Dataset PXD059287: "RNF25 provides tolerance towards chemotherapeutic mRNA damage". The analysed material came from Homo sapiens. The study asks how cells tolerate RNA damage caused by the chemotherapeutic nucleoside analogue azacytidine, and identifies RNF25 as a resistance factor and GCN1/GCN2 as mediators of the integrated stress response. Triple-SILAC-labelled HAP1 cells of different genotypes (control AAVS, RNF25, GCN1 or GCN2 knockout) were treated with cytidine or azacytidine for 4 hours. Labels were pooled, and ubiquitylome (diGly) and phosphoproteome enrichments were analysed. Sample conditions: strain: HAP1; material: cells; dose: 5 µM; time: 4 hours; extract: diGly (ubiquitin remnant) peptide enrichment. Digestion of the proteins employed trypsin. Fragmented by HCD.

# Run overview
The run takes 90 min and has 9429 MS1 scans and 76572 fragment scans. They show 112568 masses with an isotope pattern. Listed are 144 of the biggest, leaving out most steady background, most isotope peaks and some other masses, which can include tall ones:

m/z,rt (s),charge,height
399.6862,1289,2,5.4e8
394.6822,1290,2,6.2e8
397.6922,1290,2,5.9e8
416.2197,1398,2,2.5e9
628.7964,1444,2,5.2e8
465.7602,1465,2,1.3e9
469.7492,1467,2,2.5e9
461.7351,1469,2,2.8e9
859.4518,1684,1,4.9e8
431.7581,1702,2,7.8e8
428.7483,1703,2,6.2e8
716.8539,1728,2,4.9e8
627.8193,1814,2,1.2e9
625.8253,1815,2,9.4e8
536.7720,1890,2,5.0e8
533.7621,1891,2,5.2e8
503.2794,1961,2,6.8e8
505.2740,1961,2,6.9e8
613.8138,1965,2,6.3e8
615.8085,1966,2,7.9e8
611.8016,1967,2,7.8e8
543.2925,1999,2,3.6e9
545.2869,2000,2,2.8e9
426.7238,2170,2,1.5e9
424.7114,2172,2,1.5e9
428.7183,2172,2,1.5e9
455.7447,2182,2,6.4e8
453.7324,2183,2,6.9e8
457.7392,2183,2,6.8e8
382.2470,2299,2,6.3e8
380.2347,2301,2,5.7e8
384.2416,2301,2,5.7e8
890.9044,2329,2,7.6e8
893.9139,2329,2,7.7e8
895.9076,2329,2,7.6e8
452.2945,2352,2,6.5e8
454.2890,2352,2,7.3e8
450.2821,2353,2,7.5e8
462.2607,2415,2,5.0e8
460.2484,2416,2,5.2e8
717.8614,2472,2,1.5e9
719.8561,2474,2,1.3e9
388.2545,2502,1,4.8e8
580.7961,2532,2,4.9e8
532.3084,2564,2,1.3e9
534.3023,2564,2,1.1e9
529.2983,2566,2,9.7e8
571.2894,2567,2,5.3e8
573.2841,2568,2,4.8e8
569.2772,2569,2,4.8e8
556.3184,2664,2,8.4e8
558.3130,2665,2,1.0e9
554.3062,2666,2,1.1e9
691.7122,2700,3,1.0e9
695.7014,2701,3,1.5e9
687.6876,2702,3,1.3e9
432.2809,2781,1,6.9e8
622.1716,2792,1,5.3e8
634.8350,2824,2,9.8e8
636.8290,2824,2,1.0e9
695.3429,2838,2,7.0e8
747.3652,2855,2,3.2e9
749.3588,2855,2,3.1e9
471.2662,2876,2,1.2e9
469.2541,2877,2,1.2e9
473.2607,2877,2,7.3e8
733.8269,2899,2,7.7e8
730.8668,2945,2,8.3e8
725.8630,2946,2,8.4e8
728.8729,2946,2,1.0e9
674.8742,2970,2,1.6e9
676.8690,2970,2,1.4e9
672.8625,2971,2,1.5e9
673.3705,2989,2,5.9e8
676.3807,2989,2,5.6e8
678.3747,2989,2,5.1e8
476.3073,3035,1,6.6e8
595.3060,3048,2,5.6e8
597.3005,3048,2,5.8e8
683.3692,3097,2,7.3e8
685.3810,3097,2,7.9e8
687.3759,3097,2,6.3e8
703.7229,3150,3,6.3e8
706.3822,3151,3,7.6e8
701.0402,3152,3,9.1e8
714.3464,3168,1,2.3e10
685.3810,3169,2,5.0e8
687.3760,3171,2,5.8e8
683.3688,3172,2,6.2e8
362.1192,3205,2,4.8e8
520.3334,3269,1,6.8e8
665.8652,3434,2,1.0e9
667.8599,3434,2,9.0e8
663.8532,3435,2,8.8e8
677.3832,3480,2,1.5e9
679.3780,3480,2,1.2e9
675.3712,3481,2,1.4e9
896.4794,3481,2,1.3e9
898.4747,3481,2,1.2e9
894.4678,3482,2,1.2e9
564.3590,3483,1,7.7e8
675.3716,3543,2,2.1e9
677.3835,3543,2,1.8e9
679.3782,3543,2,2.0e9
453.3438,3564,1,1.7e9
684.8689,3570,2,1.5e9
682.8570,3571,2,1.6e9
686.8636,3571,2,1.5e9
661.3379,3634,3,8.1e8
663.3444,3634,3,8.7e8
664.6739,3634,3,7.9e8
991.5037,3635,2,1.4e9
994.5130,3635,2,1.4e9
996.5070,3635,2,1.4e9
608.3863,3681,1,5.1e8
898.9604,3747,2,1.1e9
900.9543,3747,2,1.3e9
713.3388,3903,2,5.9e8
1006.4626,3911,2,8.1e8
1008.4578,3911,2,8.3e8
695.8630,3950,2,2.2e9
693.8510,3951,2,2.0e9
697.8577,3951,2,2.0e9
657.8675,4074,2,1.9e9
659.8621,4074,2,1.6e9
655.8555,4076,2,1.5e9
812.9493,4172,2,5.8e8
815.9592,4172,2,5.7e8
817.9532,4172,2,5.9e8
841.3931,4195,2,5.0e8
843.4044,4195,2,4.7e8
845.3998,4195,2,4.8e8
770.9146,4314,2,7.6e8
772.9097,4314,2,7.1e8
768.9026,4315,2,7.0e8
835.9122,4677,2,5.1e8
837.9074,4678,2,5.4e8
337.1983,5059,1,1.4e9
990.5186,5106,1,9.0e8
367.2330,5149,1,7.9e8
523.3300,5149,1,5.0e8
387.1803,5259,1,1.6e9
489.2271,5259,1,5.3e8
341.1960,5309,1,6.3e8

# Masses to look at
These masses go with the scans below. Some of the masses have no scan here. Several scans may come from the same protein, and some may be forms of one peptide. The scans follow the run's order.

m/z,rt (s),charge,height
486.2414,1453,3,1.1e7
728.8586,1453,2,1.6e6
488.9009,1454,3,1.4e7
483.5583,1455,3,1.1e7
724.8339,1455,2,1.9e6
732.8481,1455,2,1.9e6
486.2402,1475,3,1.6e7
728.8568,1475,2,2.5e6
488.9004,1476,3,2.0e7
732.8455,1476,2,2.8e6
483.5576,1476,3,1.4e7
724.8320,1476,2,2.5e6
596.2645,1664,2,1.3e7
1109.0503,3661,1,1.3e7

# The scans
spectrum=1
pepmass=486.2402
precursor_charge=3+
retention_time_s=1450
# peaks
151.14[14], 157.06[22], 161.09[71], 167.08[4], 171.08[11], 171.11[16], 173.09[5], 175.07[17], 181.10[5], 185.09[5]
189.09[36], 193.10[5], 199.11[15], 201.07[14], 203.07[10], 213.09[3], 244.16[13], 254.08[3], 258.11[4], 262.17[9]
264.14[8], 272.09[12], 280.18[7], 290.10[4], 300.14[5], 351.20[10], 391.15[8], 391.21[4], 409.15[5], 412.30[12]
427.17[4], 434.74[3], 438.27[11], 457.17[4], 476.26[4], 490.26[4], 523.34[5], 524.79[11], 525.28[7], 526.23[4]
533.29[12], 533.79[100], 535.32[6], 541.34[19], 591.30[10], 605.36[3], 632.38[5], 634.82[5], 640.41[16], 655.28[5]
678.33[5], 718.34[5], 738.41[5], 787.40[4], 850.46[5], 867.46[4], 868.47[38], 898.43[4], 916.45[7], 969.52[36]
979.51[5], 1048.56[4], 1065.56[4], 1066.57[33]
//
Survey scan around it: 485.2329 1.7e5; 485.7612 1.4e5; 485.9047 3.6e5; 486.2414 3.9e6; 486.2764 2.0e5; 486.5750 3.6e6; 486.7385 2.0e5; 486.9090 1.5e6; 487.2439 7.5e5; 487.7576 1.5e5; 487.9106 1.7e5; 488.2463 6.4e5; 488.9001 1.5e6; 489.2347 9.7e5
Peaks accounted for:
151.14	y1 +K[+4.0251]
280.18	y2 +E
412.30	y3 +K[+4.0251]
541.34	y4 +E
640.41	y5 +V
868.47	y6 +C[+125.0477]
434.74	y6²⁺
969.52	y7 +T
1066.57	y8 +P
533.79	y8²⁺
591.30	y9²⁺ +D
634.82	y10²⁺ +S
678.33	y11²⁺ +S
189.09	b2 +TS
391.15	b4 +SD
262.17	y2-H2O
523.34	y4-H2O
850.46	y6-H2O
476.26	y7-H2O²⁺
1048.56	y8-H2O
524.79	y8-H2O²⁺
525.28	y8-NH3²⁺
171.08	b2-H2O
258.11	b3-H2O
161.09	a2
157.06	int(SS-H2O)
171.11	int(PT-CO)
175.07	int(SS)
181.10	int(PT-H2O)
185.09	int(DP-CO)
199.11	int(PT)
203.07	int(SD)
213.09	int(DP)
272.09	int(SSD-H2O)
290.10	int(SSD)
391.21	int(EK[+4.0251]E)
409.15	int(PTC[+125.0477]-H2O)
427.17	int(PTC[+125.0477])
457.17	int(C[+125.0477]VE)
526.23	int(PTC[+125.0477]V)
655.28	int(PTC[+125.0477]VE)
787.40	int(PTC[+125.0477]VEK[+4.0251])
Candidate sequences:
1. TSSDPTC[+125.0477]VEK[+4.0251]EK[+4.0251] [90%]
From: Exportin-1 (XPO1, O14980)

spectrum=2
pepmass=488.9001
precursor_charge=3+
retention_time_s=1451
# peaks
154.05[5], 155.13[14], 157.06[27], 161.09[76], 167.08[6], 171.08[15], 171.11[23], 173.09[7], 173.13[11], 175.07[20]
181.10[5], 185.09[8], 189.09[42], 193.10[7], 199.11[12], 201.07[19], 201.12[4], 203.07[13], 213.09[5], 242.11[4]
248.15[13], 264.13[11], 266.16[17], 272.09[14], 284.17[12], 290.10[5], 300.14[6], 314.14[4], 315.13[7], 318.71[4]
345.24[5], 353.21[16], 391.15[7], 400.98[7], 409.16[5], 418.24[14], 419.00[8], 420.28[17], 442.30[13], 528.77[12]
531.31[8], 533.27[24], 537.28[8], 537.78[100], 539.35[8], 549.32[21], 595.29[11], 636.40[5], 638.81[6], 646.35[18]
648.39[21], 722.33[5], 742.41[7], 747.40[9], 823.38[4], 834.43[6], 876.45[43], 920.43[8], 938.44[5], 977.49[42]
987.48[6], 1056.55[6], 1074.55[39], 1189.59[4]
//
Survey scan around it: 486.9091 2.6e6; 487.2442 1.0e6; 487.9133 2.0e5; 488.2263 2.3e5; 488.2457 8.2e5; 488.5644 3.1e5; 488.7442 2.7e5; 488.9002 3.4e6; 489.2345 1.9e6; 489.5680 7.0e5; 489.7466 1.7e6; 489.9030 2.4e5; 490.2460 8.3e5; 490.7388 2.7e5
Against scan 1, the neutral mass is about 7.98 Da heavier. Shared peaks include that scan's b2 and b4. Shifted by that mass: that scan's y3 to 420.28, y4 to 549.32, y5 to 648.39, y6 to 876.45, y7 to 977.49.
Peaks accounted for:
155.13	y1 +K[+8.0142]
284.17	y2 +E
420.28	y3 +K[+8.0142]
549.32	y4 +E
648.39	y5 +V
876.45	y6 +C[+125.0477]
977.49	y7 +T
1074.55	y8 +P
537.78	y8²⁺
595.29	y9²⁺ +D
638.81	y10²⁺ +S
189.09	b2 +TS
391.15	b4 +SD
266.16	y2-H2O
531.31	y4-H2O
1056.55	y8-H2O
528.77	y8-H2O²⁺
171.08	b2-H2O
161.09	a2
157.06	int(SS-H2O)
171.11	int(PT-CO)
175.07	int(SS)
181.10	int(PT-H2O)
185.09	int(DP-CO)
199.11	int(PT)
203.07	int(SD)
213.09	int(DP)
272.09	int(SSD-H2O)
290.10	int(SSD)
314.14	int(DPT)
Candidate sequences:
1. TSSDPTC[+125.0477]VEK[+8.0142]EK[+8.0142] [90%]
From: Exportin-1 (XPO1, O14980)

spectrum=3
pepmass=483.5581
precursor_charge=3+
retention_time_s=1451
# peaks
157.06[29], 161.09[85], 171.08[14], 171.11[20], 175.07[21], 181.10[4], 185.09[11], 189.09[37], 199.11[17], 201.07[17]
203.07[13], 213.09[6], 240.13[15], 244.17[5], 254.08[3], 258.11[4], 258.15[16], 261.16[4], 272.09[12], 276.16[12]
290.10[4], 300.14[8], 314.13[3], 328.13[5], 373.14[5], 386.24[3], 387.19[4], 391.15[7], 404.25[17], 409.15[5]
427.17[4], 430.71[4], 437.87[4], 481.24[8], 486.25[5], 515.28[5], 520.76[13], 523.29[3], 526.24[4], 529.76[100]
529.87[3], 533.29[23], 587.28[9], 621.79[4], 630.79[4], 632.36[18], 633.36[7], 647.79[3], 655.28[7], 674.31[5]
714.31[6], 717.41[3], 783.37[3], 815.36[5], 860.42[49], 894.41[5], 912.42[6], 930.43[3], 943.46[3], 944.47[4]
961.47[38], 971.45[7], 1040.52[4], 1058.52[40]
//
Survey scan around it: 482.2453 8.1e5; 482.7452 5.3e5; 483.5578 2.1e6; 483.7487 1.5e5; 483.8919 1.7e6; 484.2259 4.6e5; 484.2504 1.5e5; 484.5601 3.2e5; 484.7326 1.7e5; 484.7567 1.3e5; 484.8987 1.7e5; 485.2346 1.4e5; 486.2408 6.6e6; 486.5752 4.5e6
Against scan 1, the neutral mass is about 8.05 Da lighter. Shared peaks include that scan's b2 and b4. Moved by the same mass, divided by the ion's charge: that scan's y3 to 404.25, y4 to 533.29, y5 to 632.36, y6 to 860.42, y6²⁺ to 430.71.
Peaks accounted for:
276.16	y2 +EK
404.25	y3 +K
533.29	y4 +E
632.36	y5 +V
860.42	y6 +C[+125.0477]
430.71	y6²⁺
961.47	y7 +T
481.24	y7²⁺
1058.52	y8 +P
529.76	y8²⁺
587.28	y9²⁺ +D
630.79	y10²⁺ +S
674.31	y11²⁺ +S
189.09	b2 +TS
391.15	b4 +SD
258.15	y2-H2O
386.24	y3-H2O
515.28	y4-H2O
943.46	y7-H2O
1040.52	y8-H2O
520.76	y8-H2O²⁺
621.79	y10-H2O²⁺
171.08	b2-H2O
258.11	b3-H2O
373.14	b4-H2O
161.09	a2
157.06	int(SS-H2O)
171.11	int(PT-CO)
175.07	int(SS)
181.10	int(PT-H2O)
185.09	int(DP-CO)
199.11	int(PT)
203.07	int(SD)
213.09	int(DP)
272.09	int(SSD-H2O)
290.10	int(SSD)
300.14	int(C[+125.0477]V-CO)
314.13	int(DPT)
328.13	int(C[+125.0477]V)
387.19	int(EKE)
409.15	int(PTC[+125.0477]-H2O)
427.17	int(PTC[+125.0477])
526.24	int(PTC[+125.0477]V)
655.28	int(PTC[+125.0477]VE)
783.37	int(PTC[+125.0477]VEK)
Candidate sequences:
1. TSSDPTC[+125.0477]VEKEK [90%]
From: Exportin-1 (XPO1, O14980)

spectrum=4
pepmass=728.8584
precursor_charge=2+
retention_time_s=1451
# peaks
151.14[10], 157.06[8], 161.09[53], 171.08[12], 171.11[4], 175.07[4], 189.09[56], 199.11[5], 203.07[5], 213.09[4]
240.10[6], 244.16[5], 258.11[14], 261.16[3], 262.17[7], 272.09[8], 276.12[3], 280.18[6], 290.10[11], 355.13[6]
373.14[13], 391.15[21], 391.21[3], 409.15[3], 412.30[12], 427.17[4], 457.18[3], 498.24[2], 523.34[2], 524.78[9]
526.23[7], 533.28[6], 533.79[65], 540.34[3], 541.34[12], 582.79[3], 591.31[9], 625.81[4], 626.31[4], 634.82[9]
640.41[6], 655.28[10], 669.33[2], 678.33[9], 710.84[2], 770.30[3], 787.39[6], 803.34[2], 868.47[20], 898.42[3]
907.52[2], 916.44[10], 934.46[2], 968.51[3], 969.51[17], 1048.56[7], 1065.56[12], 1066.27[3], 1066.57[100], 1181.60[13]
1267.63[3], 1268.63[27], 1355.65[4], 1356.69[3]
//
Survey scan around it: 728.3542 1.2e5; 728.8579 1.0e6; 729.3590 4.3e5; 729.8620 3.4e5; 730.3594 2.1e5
The same neutral mass as scan 1, in a different charge state and at about the same time. Shared peaks include that scan's y5, y6, y7, y8, y8²⁺, y9²⁺, y10²⁺ and y11²⁺.
Peaks accounted for:
151.14	y1 +K[+4.0251]
280.18	y2 +E
412.30	y3 +K[+4.0251]
541.34	y4 +E
640.41	y5 +V
868.47	y6 +C[+125.0477]
969.51	y7 +T
1066.57	y8 +P
533.79	y8²⁺
1181.60	y9 +D
591.31	y9²⁺
1268.63	y10 +S
634.82	y10²⁺
1355.65	y11 +S
678.33	y11²⁺
189.09	b2 +TS
276.12	b3 +S
391.15	b4 +D
262.17	y2-H2O
523.34	y4-H2O
1048.56	y8-H2O
524.78	y8-H2O²⁺
582.79	y9-NH3²⁺
625.81	y10-H2O²⁺
669.33	y11-H2O²⁺
171.08	b2-H2O
258.11	b3-H2O
373.14	b4-H2O
161.09	a2
157.06	int(SS-H2O)
171.11	int(PT-CO)
175.07	int(SS)
199.11	int(PT)
203.07	int(SD)
213.09	int(DP)
272.09	int(SSD-H2O)
290.10	int(SSD)
457.18	int(C[+125.0477]VE)
526.23	int(PTC[+125.0477]V)
655.28	int(PTC[+125.0477]VE)
787.39	int(PTC[+125.0477]VEK[+4.0251])
626.31	y10-H2O²⁺ M+1
Candidate sequences:
1. TSSDPTC[+125.0477]VEK[+4.0251]EK[+4.0251] [90%]
From: Exportin-1 (XPO1, O14980)

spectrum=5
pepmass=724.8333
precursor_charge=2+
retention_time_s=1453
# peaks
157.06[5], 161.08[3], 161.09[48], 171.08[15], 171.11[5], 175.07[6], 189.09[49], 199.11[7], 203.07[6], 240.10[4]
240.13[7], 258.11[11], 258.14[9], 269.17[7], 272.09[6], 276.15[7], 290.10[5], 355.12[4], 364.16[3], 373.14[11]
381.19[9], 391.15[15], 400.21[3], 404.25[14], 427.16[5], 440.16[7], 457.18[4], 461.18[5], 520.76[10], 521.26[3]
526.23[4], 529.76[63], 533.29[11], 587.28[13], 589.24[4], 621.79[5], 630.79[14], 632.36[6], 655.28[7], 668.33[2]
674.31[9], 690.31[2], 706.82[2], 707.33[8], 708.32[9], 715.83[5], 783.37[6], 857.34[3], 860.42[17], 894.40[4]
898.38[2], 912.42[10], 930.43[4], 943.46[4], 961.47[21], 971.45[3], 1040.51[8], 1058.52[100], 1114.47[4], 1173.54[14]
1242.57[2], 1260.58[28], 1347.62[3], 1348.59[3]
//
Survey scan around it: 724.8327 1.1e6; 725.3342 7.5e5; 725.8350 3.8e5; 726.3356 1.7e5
The same neutral mass as scan 3, at another charge and at about the same time. The peaks in common include scan 3's y5, y6, y7, y8, y8²⁺, y9²⁺, y10²⁺ and y11²⁺.
Peaks accounted for:
276.15	y2 +EK
404.25	y3 +K
533.29	y4 +E
632.36	y5 +V
860.42	y6 +C[+125.0477]
961.47	y7 +T
1058.52	y8 +P
529.76	y8²⁺
1173.54	y9 +D
587.28	y9²⁺
1260.58	y10 +S
630.79	y10²⁺
1347.62	y11 +S
674.31	y11²⁺
189.09	b2 +TS
391.15	b4 +SD
589.24	b6 +PT
258.14	y2-H2O
943.46	y7-H2O
1040.51	y8-H2O
520.76	y8-H2O²⁺
521.26	y8-NH3²⁺
1242.57	y10-H2O
621.79	y10-H2O²⁺
171.08	b2-H2O
258.11	b3-H2O
373.14	b4-H2O
161.09	a2
715.83	precursor-H2O²⁺
157.06	int(SS-H2O)
171.11	int(PT-CO)
175.07	int(SS)
199.11	int(PT)
203.07	int(SD)
272.09	int(SSD-H2O)
290.10	int(SSD)
457.18	int(C[+125.0477]VE)
655.28	int(PTC[+125.0477]VE)
783.37	int(PTC[+125.0477]VEK)
Candidate sequences:
1. TSSDPTC[+125.0477]VEKEK [90%]
From: Exportin-1 (XPO1, O14980)

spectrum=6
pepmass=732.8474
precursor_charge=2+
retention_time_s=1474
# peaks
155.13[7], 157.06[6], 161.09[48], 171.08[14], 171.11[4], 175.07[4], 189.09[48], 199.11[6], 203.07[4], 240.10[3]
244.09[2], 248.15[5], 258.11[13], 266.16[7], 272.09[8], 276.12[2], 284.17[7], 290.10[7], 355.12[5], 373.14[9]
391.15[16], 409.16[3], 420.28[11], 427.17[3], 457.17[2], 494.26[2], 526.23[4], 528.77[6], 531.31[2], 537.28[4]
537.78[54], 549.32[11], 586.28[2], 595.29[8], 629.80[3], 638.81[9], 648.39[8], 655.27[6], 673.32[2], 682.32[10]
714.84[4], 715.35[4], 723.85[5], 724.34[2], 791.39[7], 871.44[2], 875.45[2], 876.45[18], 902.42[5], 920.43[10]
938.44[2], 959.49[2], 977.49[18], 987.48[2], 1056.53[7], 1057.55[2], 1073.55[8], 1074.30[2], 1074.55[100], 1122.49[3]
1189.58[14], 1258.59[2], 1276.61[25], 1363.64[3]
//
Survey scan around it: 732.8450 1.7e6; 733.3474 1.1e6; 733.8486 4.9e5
The same neutral mass as scan 2, at another charge and at about the same time. Shared peaks include scan 2's y4, y5, y6, y7, y8, y8²⁺, y9²⁺ and y10²⁺.
Peaks accounted for:
155.13	y1 +K[+8.0142]
284.17	y2 +E
420.28	y3 +K[+8.0142]
549.32	y4 +E
648.39	y5 +V
876.45	y6 +C[+125.0477]
977.49	y7 +T
1074.55	y8 +P
537.78	y8²⁺
1189.58	y9 +D
595.29	y9²⁺
1276.61	y10 +S
638.81	y10²⁺
1363.64	y11 +S
682.32	y11²⁺
189.09	b2 +TS
276.12	b3 +S
391.15	b4 +D
266.16	y2-H2O
531.31	y4-H2O
959.49	y7-H2O
1056.53	y8-H2O
528.77	y8-H2O²⁺
586.28	y9-H2O²⁺
1258.59	y10-H2O
629.80	y10-H2O²⁺
673.32	y11-H2O²⁺
171.08	b2-H2O
258.11	b3-H2O
373.14	b4-H2O
161.09	a2
157.06	int(SS-H2O)
171.11	int(PT-CO)
175.07	int(SS)
199.11	int(PT)
203.07	int(SD)
272.09	int(SSD-H2O)
290.10	int(SSD)
409.16	int(PTC[+125.0477]-H2O)
427.17	int(PTC[+125.0477])
457.17	int(C[+125.0477]VE)
526.23	int(PTC[+125.0477]V)
655.27	int(PTC[+125.0477]VE)
791.39	int(PTC[+125.0477]VEK[+8.0142])
Candidate sequences:
1. TSSDPTC[+125.0477]VEK[+8.0142]EK[+8.0142] [90%]
From: Exportin-1 (XPO1, O14980)

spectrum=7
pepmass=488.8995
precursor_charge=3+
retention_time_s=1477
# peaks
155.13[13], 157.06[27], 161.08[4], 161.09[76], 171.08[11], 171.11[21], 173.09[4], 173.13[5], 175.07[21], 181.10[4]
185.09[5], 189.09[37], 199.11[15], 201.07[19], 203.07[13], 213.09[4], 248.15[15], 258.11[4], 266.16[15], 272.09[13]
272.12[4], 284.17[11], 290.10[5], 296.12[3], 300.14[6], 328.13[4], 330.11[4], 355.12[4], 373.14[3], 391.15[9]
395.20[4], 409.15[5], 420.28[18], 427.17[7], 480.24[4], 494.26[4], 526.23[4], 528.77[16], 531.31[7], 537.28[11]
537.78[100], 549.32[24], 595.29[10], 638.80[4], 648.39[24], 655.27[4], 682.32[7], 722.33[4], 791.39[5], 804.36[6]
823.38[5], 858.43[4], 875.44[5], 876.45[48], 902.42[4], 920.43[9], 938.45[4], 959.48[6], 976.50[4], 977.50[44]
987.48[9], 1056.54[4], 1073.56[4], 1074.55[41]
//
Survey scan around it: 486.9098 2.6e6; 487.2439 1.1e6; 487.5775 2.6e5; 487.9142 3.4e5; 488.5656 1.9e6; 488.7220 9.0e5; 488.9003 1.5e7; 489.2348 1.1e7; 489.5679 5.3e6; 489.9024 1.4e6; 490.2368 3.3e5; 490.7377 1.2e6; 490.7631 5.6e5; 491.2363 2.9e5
Same precursor as scan 2 and at about the same time. Shared peaks include scan 2's y4, y5, y6, y7, y8, y8²⁺, y9²⁺ and y10²⁺.
Peaks accounted for:
155.13	y1 +K[+8.0142]
284.17	y2 +E
420.28	y3 +K[+8.0142]
549.32	y4 +E
648.39	y5 +V
876.45	y6 +C[+125.0477]
977.50	y7 +T
1074.55	y8 +P
537.78	y8²⁺
595.29	y9²⁺ +D
638.80	y10²⁺ +S
682.32	y11²⁺ +S
189.09	b2 +TS
391.15	b4 +SD
266.16	y2-H2O
531.31	y4-H2O
858.43	y6-H2O
959.48	y7-H2O
480.24	y7-H2O²⁺
1056.54	y8-H2O
528.77	y8-H2O²⁺
171.08	b2-H2O
258.11	b3-H2O
373.14	b4-H2O
161.09	a2
157.06	int(SS-H2O)
171.11	int(PT-CO)
175.07	int(SS)
181.10	int(PT-H2O)
185.09	int(DP-CO)
199.11	int(PT)
203.07	int(SD)
213.09	int(DP)
272.09	int(SSD-H2O)
290.10	int(SSD)
300.14	int(C[+125.0477]V-CO)
328.13	int(C[+125.0477]V)
330.11	int(TC[+125.0477])
395.20	int(EK[+8.0142]E)
409.15	int(PTC[+125.0477]-H2O)
427.17	int(PTC[+125.0477])
526.23	int(PTC[+125.0477]V)
655.27	int(PTC[+125.0477]VE)
791.39	int(PTC[+125.0477]VEK[+8.0142])
Candidate sequences:
1. TSSDPTC[+125.0477]VEK[+8.0142]EK[+8.0142] [90%]
From: Exportin-1 (XPO1, O14980)

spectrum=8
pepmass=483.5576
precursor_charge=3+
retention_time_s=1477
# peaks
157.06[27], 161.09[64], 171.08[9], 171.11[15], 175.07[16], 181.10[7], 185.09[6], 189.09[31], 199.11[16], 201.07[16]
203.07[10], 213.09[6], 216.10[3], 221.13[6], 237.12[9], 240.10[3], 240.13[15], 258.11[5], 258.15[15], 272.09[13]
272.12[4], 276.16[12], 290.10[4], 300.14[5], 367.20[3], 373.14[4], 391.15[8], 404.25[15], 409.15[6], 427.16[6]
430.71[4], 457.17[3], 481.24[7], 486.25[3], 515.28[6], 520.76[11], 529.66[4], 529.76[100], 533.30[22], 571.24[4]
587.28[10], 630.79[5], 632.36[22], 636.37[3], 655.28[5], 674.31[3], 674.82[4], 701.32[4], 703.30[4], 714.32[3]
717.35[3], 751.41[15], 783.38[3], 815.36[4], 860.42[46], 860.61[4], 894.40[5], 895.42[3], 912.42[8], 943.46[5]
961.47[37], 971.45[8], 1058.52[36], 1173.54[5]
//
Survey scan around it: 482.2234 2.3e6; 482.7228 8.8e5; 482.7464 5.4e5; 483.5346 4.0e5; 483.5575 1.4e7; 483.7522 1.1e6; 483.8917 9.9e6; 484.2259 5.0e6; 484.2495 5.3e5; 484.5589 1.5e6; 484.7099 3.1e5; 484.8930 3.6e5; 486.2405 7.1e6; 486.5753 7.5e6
Same neutral mass as scan 5, in a different charge state and at about the same time. Shared peaks include scan 5's y6, y7, y8, y8²⁺, y9, y9²⁺, y10²⁺ and y11²⁺.
Peaks accounted for:
276.16	y2 +EK
404.25	y3 +K
533.30	y4 +E
632.36	y5 +V
860.42	y6 +C[+125.0477]
430.71	y6²⁺
961.47	y7 +T
481.24	y7²⁺
1058.52	y8 +P
529.76	y8²⁺
1173.54	y9 +D
587.28	y9²⁺
630.79	y10²⁺ +S
674.31	y11²⁺ +S
189.09	b2 +TS
391.15	b4 +SD
258.15	y2-H2O
515.28	y4-H2O
943.46	y7-H2O
520.76	y8-H2O²⁺
171.08	b2-H2O
258.11	b3-H2O
373.14	b4-H2O
161.09	a2
157.06	int(SS-H2O)
171.11	int(PT-CO)
175.07	int(SS)
181.10	int(PT-H2O)
185.09	int(DP-CO)
199.11	int(PT)
203.07	int(SD)
213.09	int(DP)
272.09	int(SSD-H2O)
290.10	int(SSD)
409.15	int(PTC[+125.0477]-H2O)
427.16	int(PTC[+125.0477])
457.17	int(C[+125.0477]VE)
655.28	int(PTC[+125.0477]VE)
783.38	int(PTC[+125.0477]VEK)
674.82	y11²⁺ M+1
Candidate sequences:
1. TSSDPTC[+125.0477]VEKEK [90%]
From: Exportin-1 (XPO1, O14980)

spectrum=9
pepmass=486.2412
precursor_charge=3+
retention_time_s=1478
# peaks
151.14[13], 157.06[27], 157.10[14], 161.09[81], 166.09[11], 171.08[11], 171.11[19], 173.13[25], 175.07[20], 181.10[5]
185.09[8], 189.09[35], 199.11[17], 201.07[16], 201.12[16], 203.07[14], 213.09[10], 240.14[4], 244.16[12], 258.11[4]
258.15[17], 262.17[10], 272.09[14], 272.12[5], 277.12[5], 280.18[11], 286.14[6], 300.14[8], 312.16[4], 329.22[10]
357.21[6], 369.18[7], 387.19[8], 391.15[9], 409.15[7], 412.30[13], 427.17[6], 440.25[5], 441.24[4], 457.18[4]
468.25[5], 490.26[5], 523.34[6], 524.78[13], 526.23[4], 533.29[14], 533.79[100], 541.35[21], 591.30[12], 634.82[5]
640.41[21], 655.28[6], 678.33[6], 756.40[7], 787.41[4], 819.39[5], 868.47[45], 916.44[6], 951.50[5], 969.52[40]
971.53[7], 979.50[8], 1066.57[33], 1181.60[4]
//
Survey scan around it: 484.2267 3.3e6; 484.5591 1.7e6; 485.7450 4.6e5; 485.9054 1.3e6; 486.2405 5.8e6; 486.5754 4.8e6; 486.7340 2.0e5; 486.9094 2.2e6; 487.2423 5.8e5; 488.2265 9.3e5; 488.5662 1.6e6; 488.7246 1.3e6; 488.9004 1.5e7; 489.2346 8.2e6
Same neutral mass as scan 4, in a different charge state and at about the same time. Shared peaks include that scan's y6, y7, y8, y8²⁺, y9, y9²⁺, y10²⁺ and y11²⁺.
Peaks accounted for:
151.14	y1 +K[+4.0251]
280.18	y2 +E
412.30	y3 +K[+4.0251]
541.35	y4 +E
640.41	y5 +V
868.47	y6 +C[+125.0477]
969.52	y7 +T
1066.57	y8 +P
533.79	y8²⁺
1181.60	y9 +D
591.30	y9²⁺
634.82	y10²⁺ +S
678.33	y11²⁺ +S
189.09	b2 +TS
391.15	b4 +SD
262.17	y2-H2O
523.34	y4-H2O
951.50	y7-H2O
524.78	y8-H2O²⁺
171.08	b2-H2O
258.11	b3-H2O
161.09	a2
157.06	int(SS-H2O)
171.11	int(PT-CO)
175.07	int(SS)
181.10	int(PT-H2O)
185.09	int(DP-CO)
199.11	int(PT)
203.07	int(SD)
213.09	int(DP)
409.15	int(PTC[+125.0477]-H2O)
427.17	int(PTC[+125.0477])
457.18	int(C[+125.0477]VE)
526.23	int(PTC[+125.0477]V)
655.28	int(PTC[+125.0477]VE)
Candidate sequences:
1. TSSDPTC[+125.0477]VEK[+4.0251]EK[+4.0251] [90%]
From: Exportin-1 (XPO1, O14980)

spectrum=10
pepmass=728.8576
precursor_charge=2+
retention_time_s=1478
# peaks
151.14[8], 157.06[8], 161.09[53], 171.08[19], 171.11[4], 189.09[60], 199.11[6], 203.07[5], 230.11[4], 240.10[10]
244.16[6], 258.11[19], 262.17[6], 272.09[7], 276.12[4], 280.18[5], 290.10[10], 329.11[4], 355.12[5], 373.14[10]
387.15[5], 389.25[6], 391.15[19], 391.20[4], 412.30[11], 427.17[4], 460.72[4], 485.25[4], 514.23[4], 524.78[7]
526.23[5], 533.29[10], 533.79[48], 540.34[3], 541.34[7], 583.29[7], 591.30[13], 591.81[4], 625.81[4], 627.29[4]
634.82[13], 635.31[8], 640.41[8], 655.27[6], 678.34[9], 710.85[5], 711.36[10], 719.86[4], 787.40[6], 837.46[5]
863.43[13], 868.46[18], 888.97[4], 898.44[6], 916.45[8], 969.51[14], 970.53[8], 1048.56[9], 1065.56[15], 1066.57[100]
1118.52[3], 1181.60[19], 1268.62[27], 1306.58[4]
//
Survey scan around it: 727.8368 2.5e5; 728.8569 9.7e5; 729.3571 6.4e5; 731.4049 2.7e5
Same neutral mass as scan 9, at another charge and at about the same time. Recurring here: that scan's y6, y7, y8, y8²⁺, y9, y9²⁺, y10²⁺ and y11²⁺.
Peaks accounted for:
151.14	y1 +K[+4.0251]
280.18	y2 +E
412.30	y3 +K[+4.0251]
541.34	y4 +E
640.41	y5 +V
868.46	y6 +C[+125.0477]
969.51	y7 +T
1066.57	y8 +P
533.79	y8²⁺
1181.60	y9 +D
591.30	y9²⁺
1268.62	y10 +S
634.82	y10²⁺
678.34	y11²⁺ +S
189.09	b2 +TS
276.12	b3 +S
391.15	b4 +D
1306.58	b11
262.17	y2-H2O
1048.56	y8-H2O
524.78	y8-H2O²⁺
625.81	y10-H2O²⁺
171.08	b2-H2O
258.11	b3-H2O
373.14	b4-H2O
161.09	a2
171.11	int(PT-CO)
199.11	int(PT)
203.07	int(SD)
272.09	int(SSD-H2O)
290.10	int(SSD)
387.15	int(SSDP)
427.17	int(PTC[+125.0477])
526.23	int(PTC[+125.0477]V)
787.40	int(PTC[+125.0477]VEK[+4.0251])
Candidate sequences:
1. TSSDPTC[+125.0477]VEK[+4.0251]EK[+4.0251] [90%]
From: Exportin-1 (XPO1, O14980)

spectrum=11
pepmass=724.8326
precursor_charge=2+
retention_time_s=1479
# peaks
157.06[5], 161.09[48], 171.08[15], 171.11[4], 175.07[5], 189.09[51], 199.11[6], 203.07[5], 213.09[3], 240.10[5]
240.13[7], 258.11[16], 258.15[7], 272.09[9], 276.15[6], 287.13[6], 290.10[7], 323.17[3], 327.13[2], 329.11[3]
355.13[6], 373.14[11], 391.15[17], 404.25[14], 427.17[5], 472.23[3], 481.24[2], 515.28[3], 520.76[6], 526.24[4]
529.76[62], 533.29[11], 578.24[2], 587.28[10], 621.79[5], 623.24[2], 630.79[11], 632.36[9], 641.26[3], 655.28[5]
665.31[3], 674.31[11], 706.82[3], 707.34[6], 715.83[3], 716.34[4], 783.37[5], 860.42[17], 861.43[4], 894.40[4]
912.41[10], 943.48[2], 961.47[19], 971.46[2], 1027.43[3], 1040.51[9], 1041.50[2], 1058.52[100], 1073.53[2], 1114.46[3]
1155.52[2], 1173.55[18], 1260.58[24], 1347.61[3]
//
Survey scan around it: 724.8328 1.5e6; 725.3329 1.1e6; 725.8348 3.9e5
The same neutral mass as scan 8, at another charge and at about the same time. Shared peaks include that scan's y7, y7²⁺, y8, y8²⁺, y9, y9²⁺, y10²⁺ and y11²⁺.
Peaks accounted for:
276.15	y2 +EK
404.25	y3 +K
533.29	y4 +E
632.36	y5 +V
860.42	y6 +C[+125.0477]
961.47	y7 +T
481.24	y7²⁺
1058.52	y8 +P
529.76	y8²⁺
1173.55	y9 +D
587.28	y9²⁺
1260.58	y10 +S
630.79	y10²⁺
1347.61	y11 +S
674.31	y11²⁺
189.09	b2 +TS
391.15	b4 +SD
258.15	y2-H2O
515.28	y4-H2O
472.23	y7-H2O²⁺
1040.51	y8-H2O
1041.50	y8-NH3
520.76	y8-H2O²⁺
621.79	y10-H2O²⁺
665.31	y11-H2O²⁺
171.08	b2-H2O
258.11	b3-H2O
373.14	b4-H2O
161.09	a2
715.83	precursor-H2O²⁺
157.06	int(SS-H2O)
171.11	int(PT-CO)
175.07	int(SS)
199.11	int(PT)
203.07	int(SD)
213.09	int(DP)
272.09	int(SSD-H2O)
290.10	int(SSD)
427.17	int(PTC[+125.0477])
655.28	int(PTC[+125.0477]VE)
783.37	int(PTC[+125.0477]VEK)
Candidate sequences:
1. TSSDPTC[+125.0477]VEKEK [90%]
From: Exportin-1 (XPO1, O14980)

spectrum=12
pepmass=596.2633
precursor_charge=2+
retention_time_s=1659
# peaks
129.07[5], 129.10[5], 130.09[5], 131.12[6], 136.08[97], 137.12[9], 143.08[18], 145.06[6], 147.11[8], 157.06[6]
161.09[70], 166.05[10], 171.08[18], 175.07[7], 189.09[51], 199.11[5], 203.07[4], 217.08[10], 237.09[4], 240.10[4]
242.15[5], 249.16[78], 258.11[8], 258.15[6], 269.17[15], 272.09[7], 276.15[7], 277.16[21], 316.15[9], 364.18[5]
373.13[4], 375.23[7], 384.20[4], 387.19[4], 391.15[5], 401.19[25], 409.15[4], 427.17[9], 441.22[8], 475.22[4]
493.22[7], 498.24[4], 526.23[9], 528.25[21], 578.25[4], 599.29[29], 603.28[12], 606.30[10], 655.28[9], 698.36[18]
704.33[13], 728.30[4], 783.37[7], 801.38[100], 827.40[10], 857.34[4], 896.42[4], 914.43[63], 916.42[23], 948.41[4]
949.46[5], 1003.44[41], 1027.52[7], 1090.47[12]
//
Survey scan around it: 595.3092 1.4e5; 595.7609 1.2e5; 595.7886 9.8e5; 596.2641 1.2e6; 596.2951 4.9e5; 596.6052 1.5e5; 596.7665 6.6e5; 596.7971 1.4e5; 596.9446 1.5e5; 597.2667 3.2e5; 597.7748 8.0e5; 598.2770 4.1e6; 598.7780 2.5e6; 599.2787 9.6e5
Against scan 11, the neutral mass is about 257.14 Da lighter. Shared peaks include that scan's b2, b4 and y2. Moved by the same mass: that scan's y3 to 147.11 (y1 here), y5 to 375.23 (y3 here), y6 to 603.28 (y4 here), y7 to 704.33 (y5 here), y8 to 801.38 (y6 here).
Peaks accounted for:
147.11	y1 +K
276.15	y2 +E
375.23	y3 +V
603.28	y4 +C[+125.0477]
704.33	y5 +T
801.38	y6 +P
401.19	y6²⁺
916.42	y7 +D
1003.44	y8 +S
1090.47	y9 +S
189.09	b2 +TS
391.15	b4 +SD
129.10	y1-H2O
130.09	y1-NH3
258.15	y2-H2O
783.37	y6-H2O
493.22	y8-H2O²⁺
171.08	b2-H2O
258.11	b3-H2O
373.13	b4-H2O
161.09	a2
157.06	int(SS-H2O)
175.07	int(SS)
199.11	int(PT)
203.07	int(SD)
409.15	int(PTC[+125.0477]-H2O)
427.17	int(PTC[+125.0477])
526.23	int(PTC[+125.0477]V)
655.28	int(PTC[+125.0477]VE)
Candidate sequences:
1. TSSDPTC[+125.0477]VEK [90%]
From: Exportin-1 (XPO1, O14980)

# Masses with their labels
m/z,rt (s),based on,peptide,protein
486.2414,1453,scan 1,TSSDPTC[+125.0477]VEK[+4.0251]EK[+4.0251],XPO1
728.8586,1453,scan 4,TSSDPTC[+125.0477]VEK[+4.0251]EK[+4.0251],XPO1
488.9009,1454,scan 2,TSSDPTC[+125.0477]VEK[+8.0142]EK[+8.0142],XPO1
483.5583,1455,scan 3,TSSDPTC[+125.0477]VEKEK,XPO1
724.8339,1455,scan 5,TSSDPTC[+125.0477]VEKEK,XPO1
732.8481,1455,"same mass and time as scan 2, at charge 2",TSSDPTC[+125.0477]VEK[+8.0142]EK[+8.0142],XPO1
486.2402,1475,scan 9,TSSDPTC[+125.0477]VEK[+4.0251]EK[+4.0251],XPO1
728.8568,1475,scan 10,TSSDPTC[+125.0477]VEK[+4.0251]EK[+4.0251],XPO1
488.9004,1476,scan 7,TSSDPTC[+125.0477]VEK[+8.0142]EK[+8.0142],XPO1
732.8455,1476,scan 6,TSSDPTC[+125.0477]VEK[+8.0142]EK[+8.0142],XPO1
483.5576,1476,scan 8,TSSDPTC[+125.0477]VEKEK,XPO1
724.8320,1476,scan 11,TSSDPTC[+125.0477]VEKEK,XPO1
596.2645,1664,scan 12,TSSDPTC[+125.0477]VEK,XPO1
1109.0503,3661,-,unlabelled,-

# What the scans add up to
- Scans 1, 2, 3, 4, 5, 6, 7, 8, 9, 10, 11 and 12: 2 peptides of Exportin-1 (XPO1, O14980). These scans cover residues 113-124 of its 1071 residues.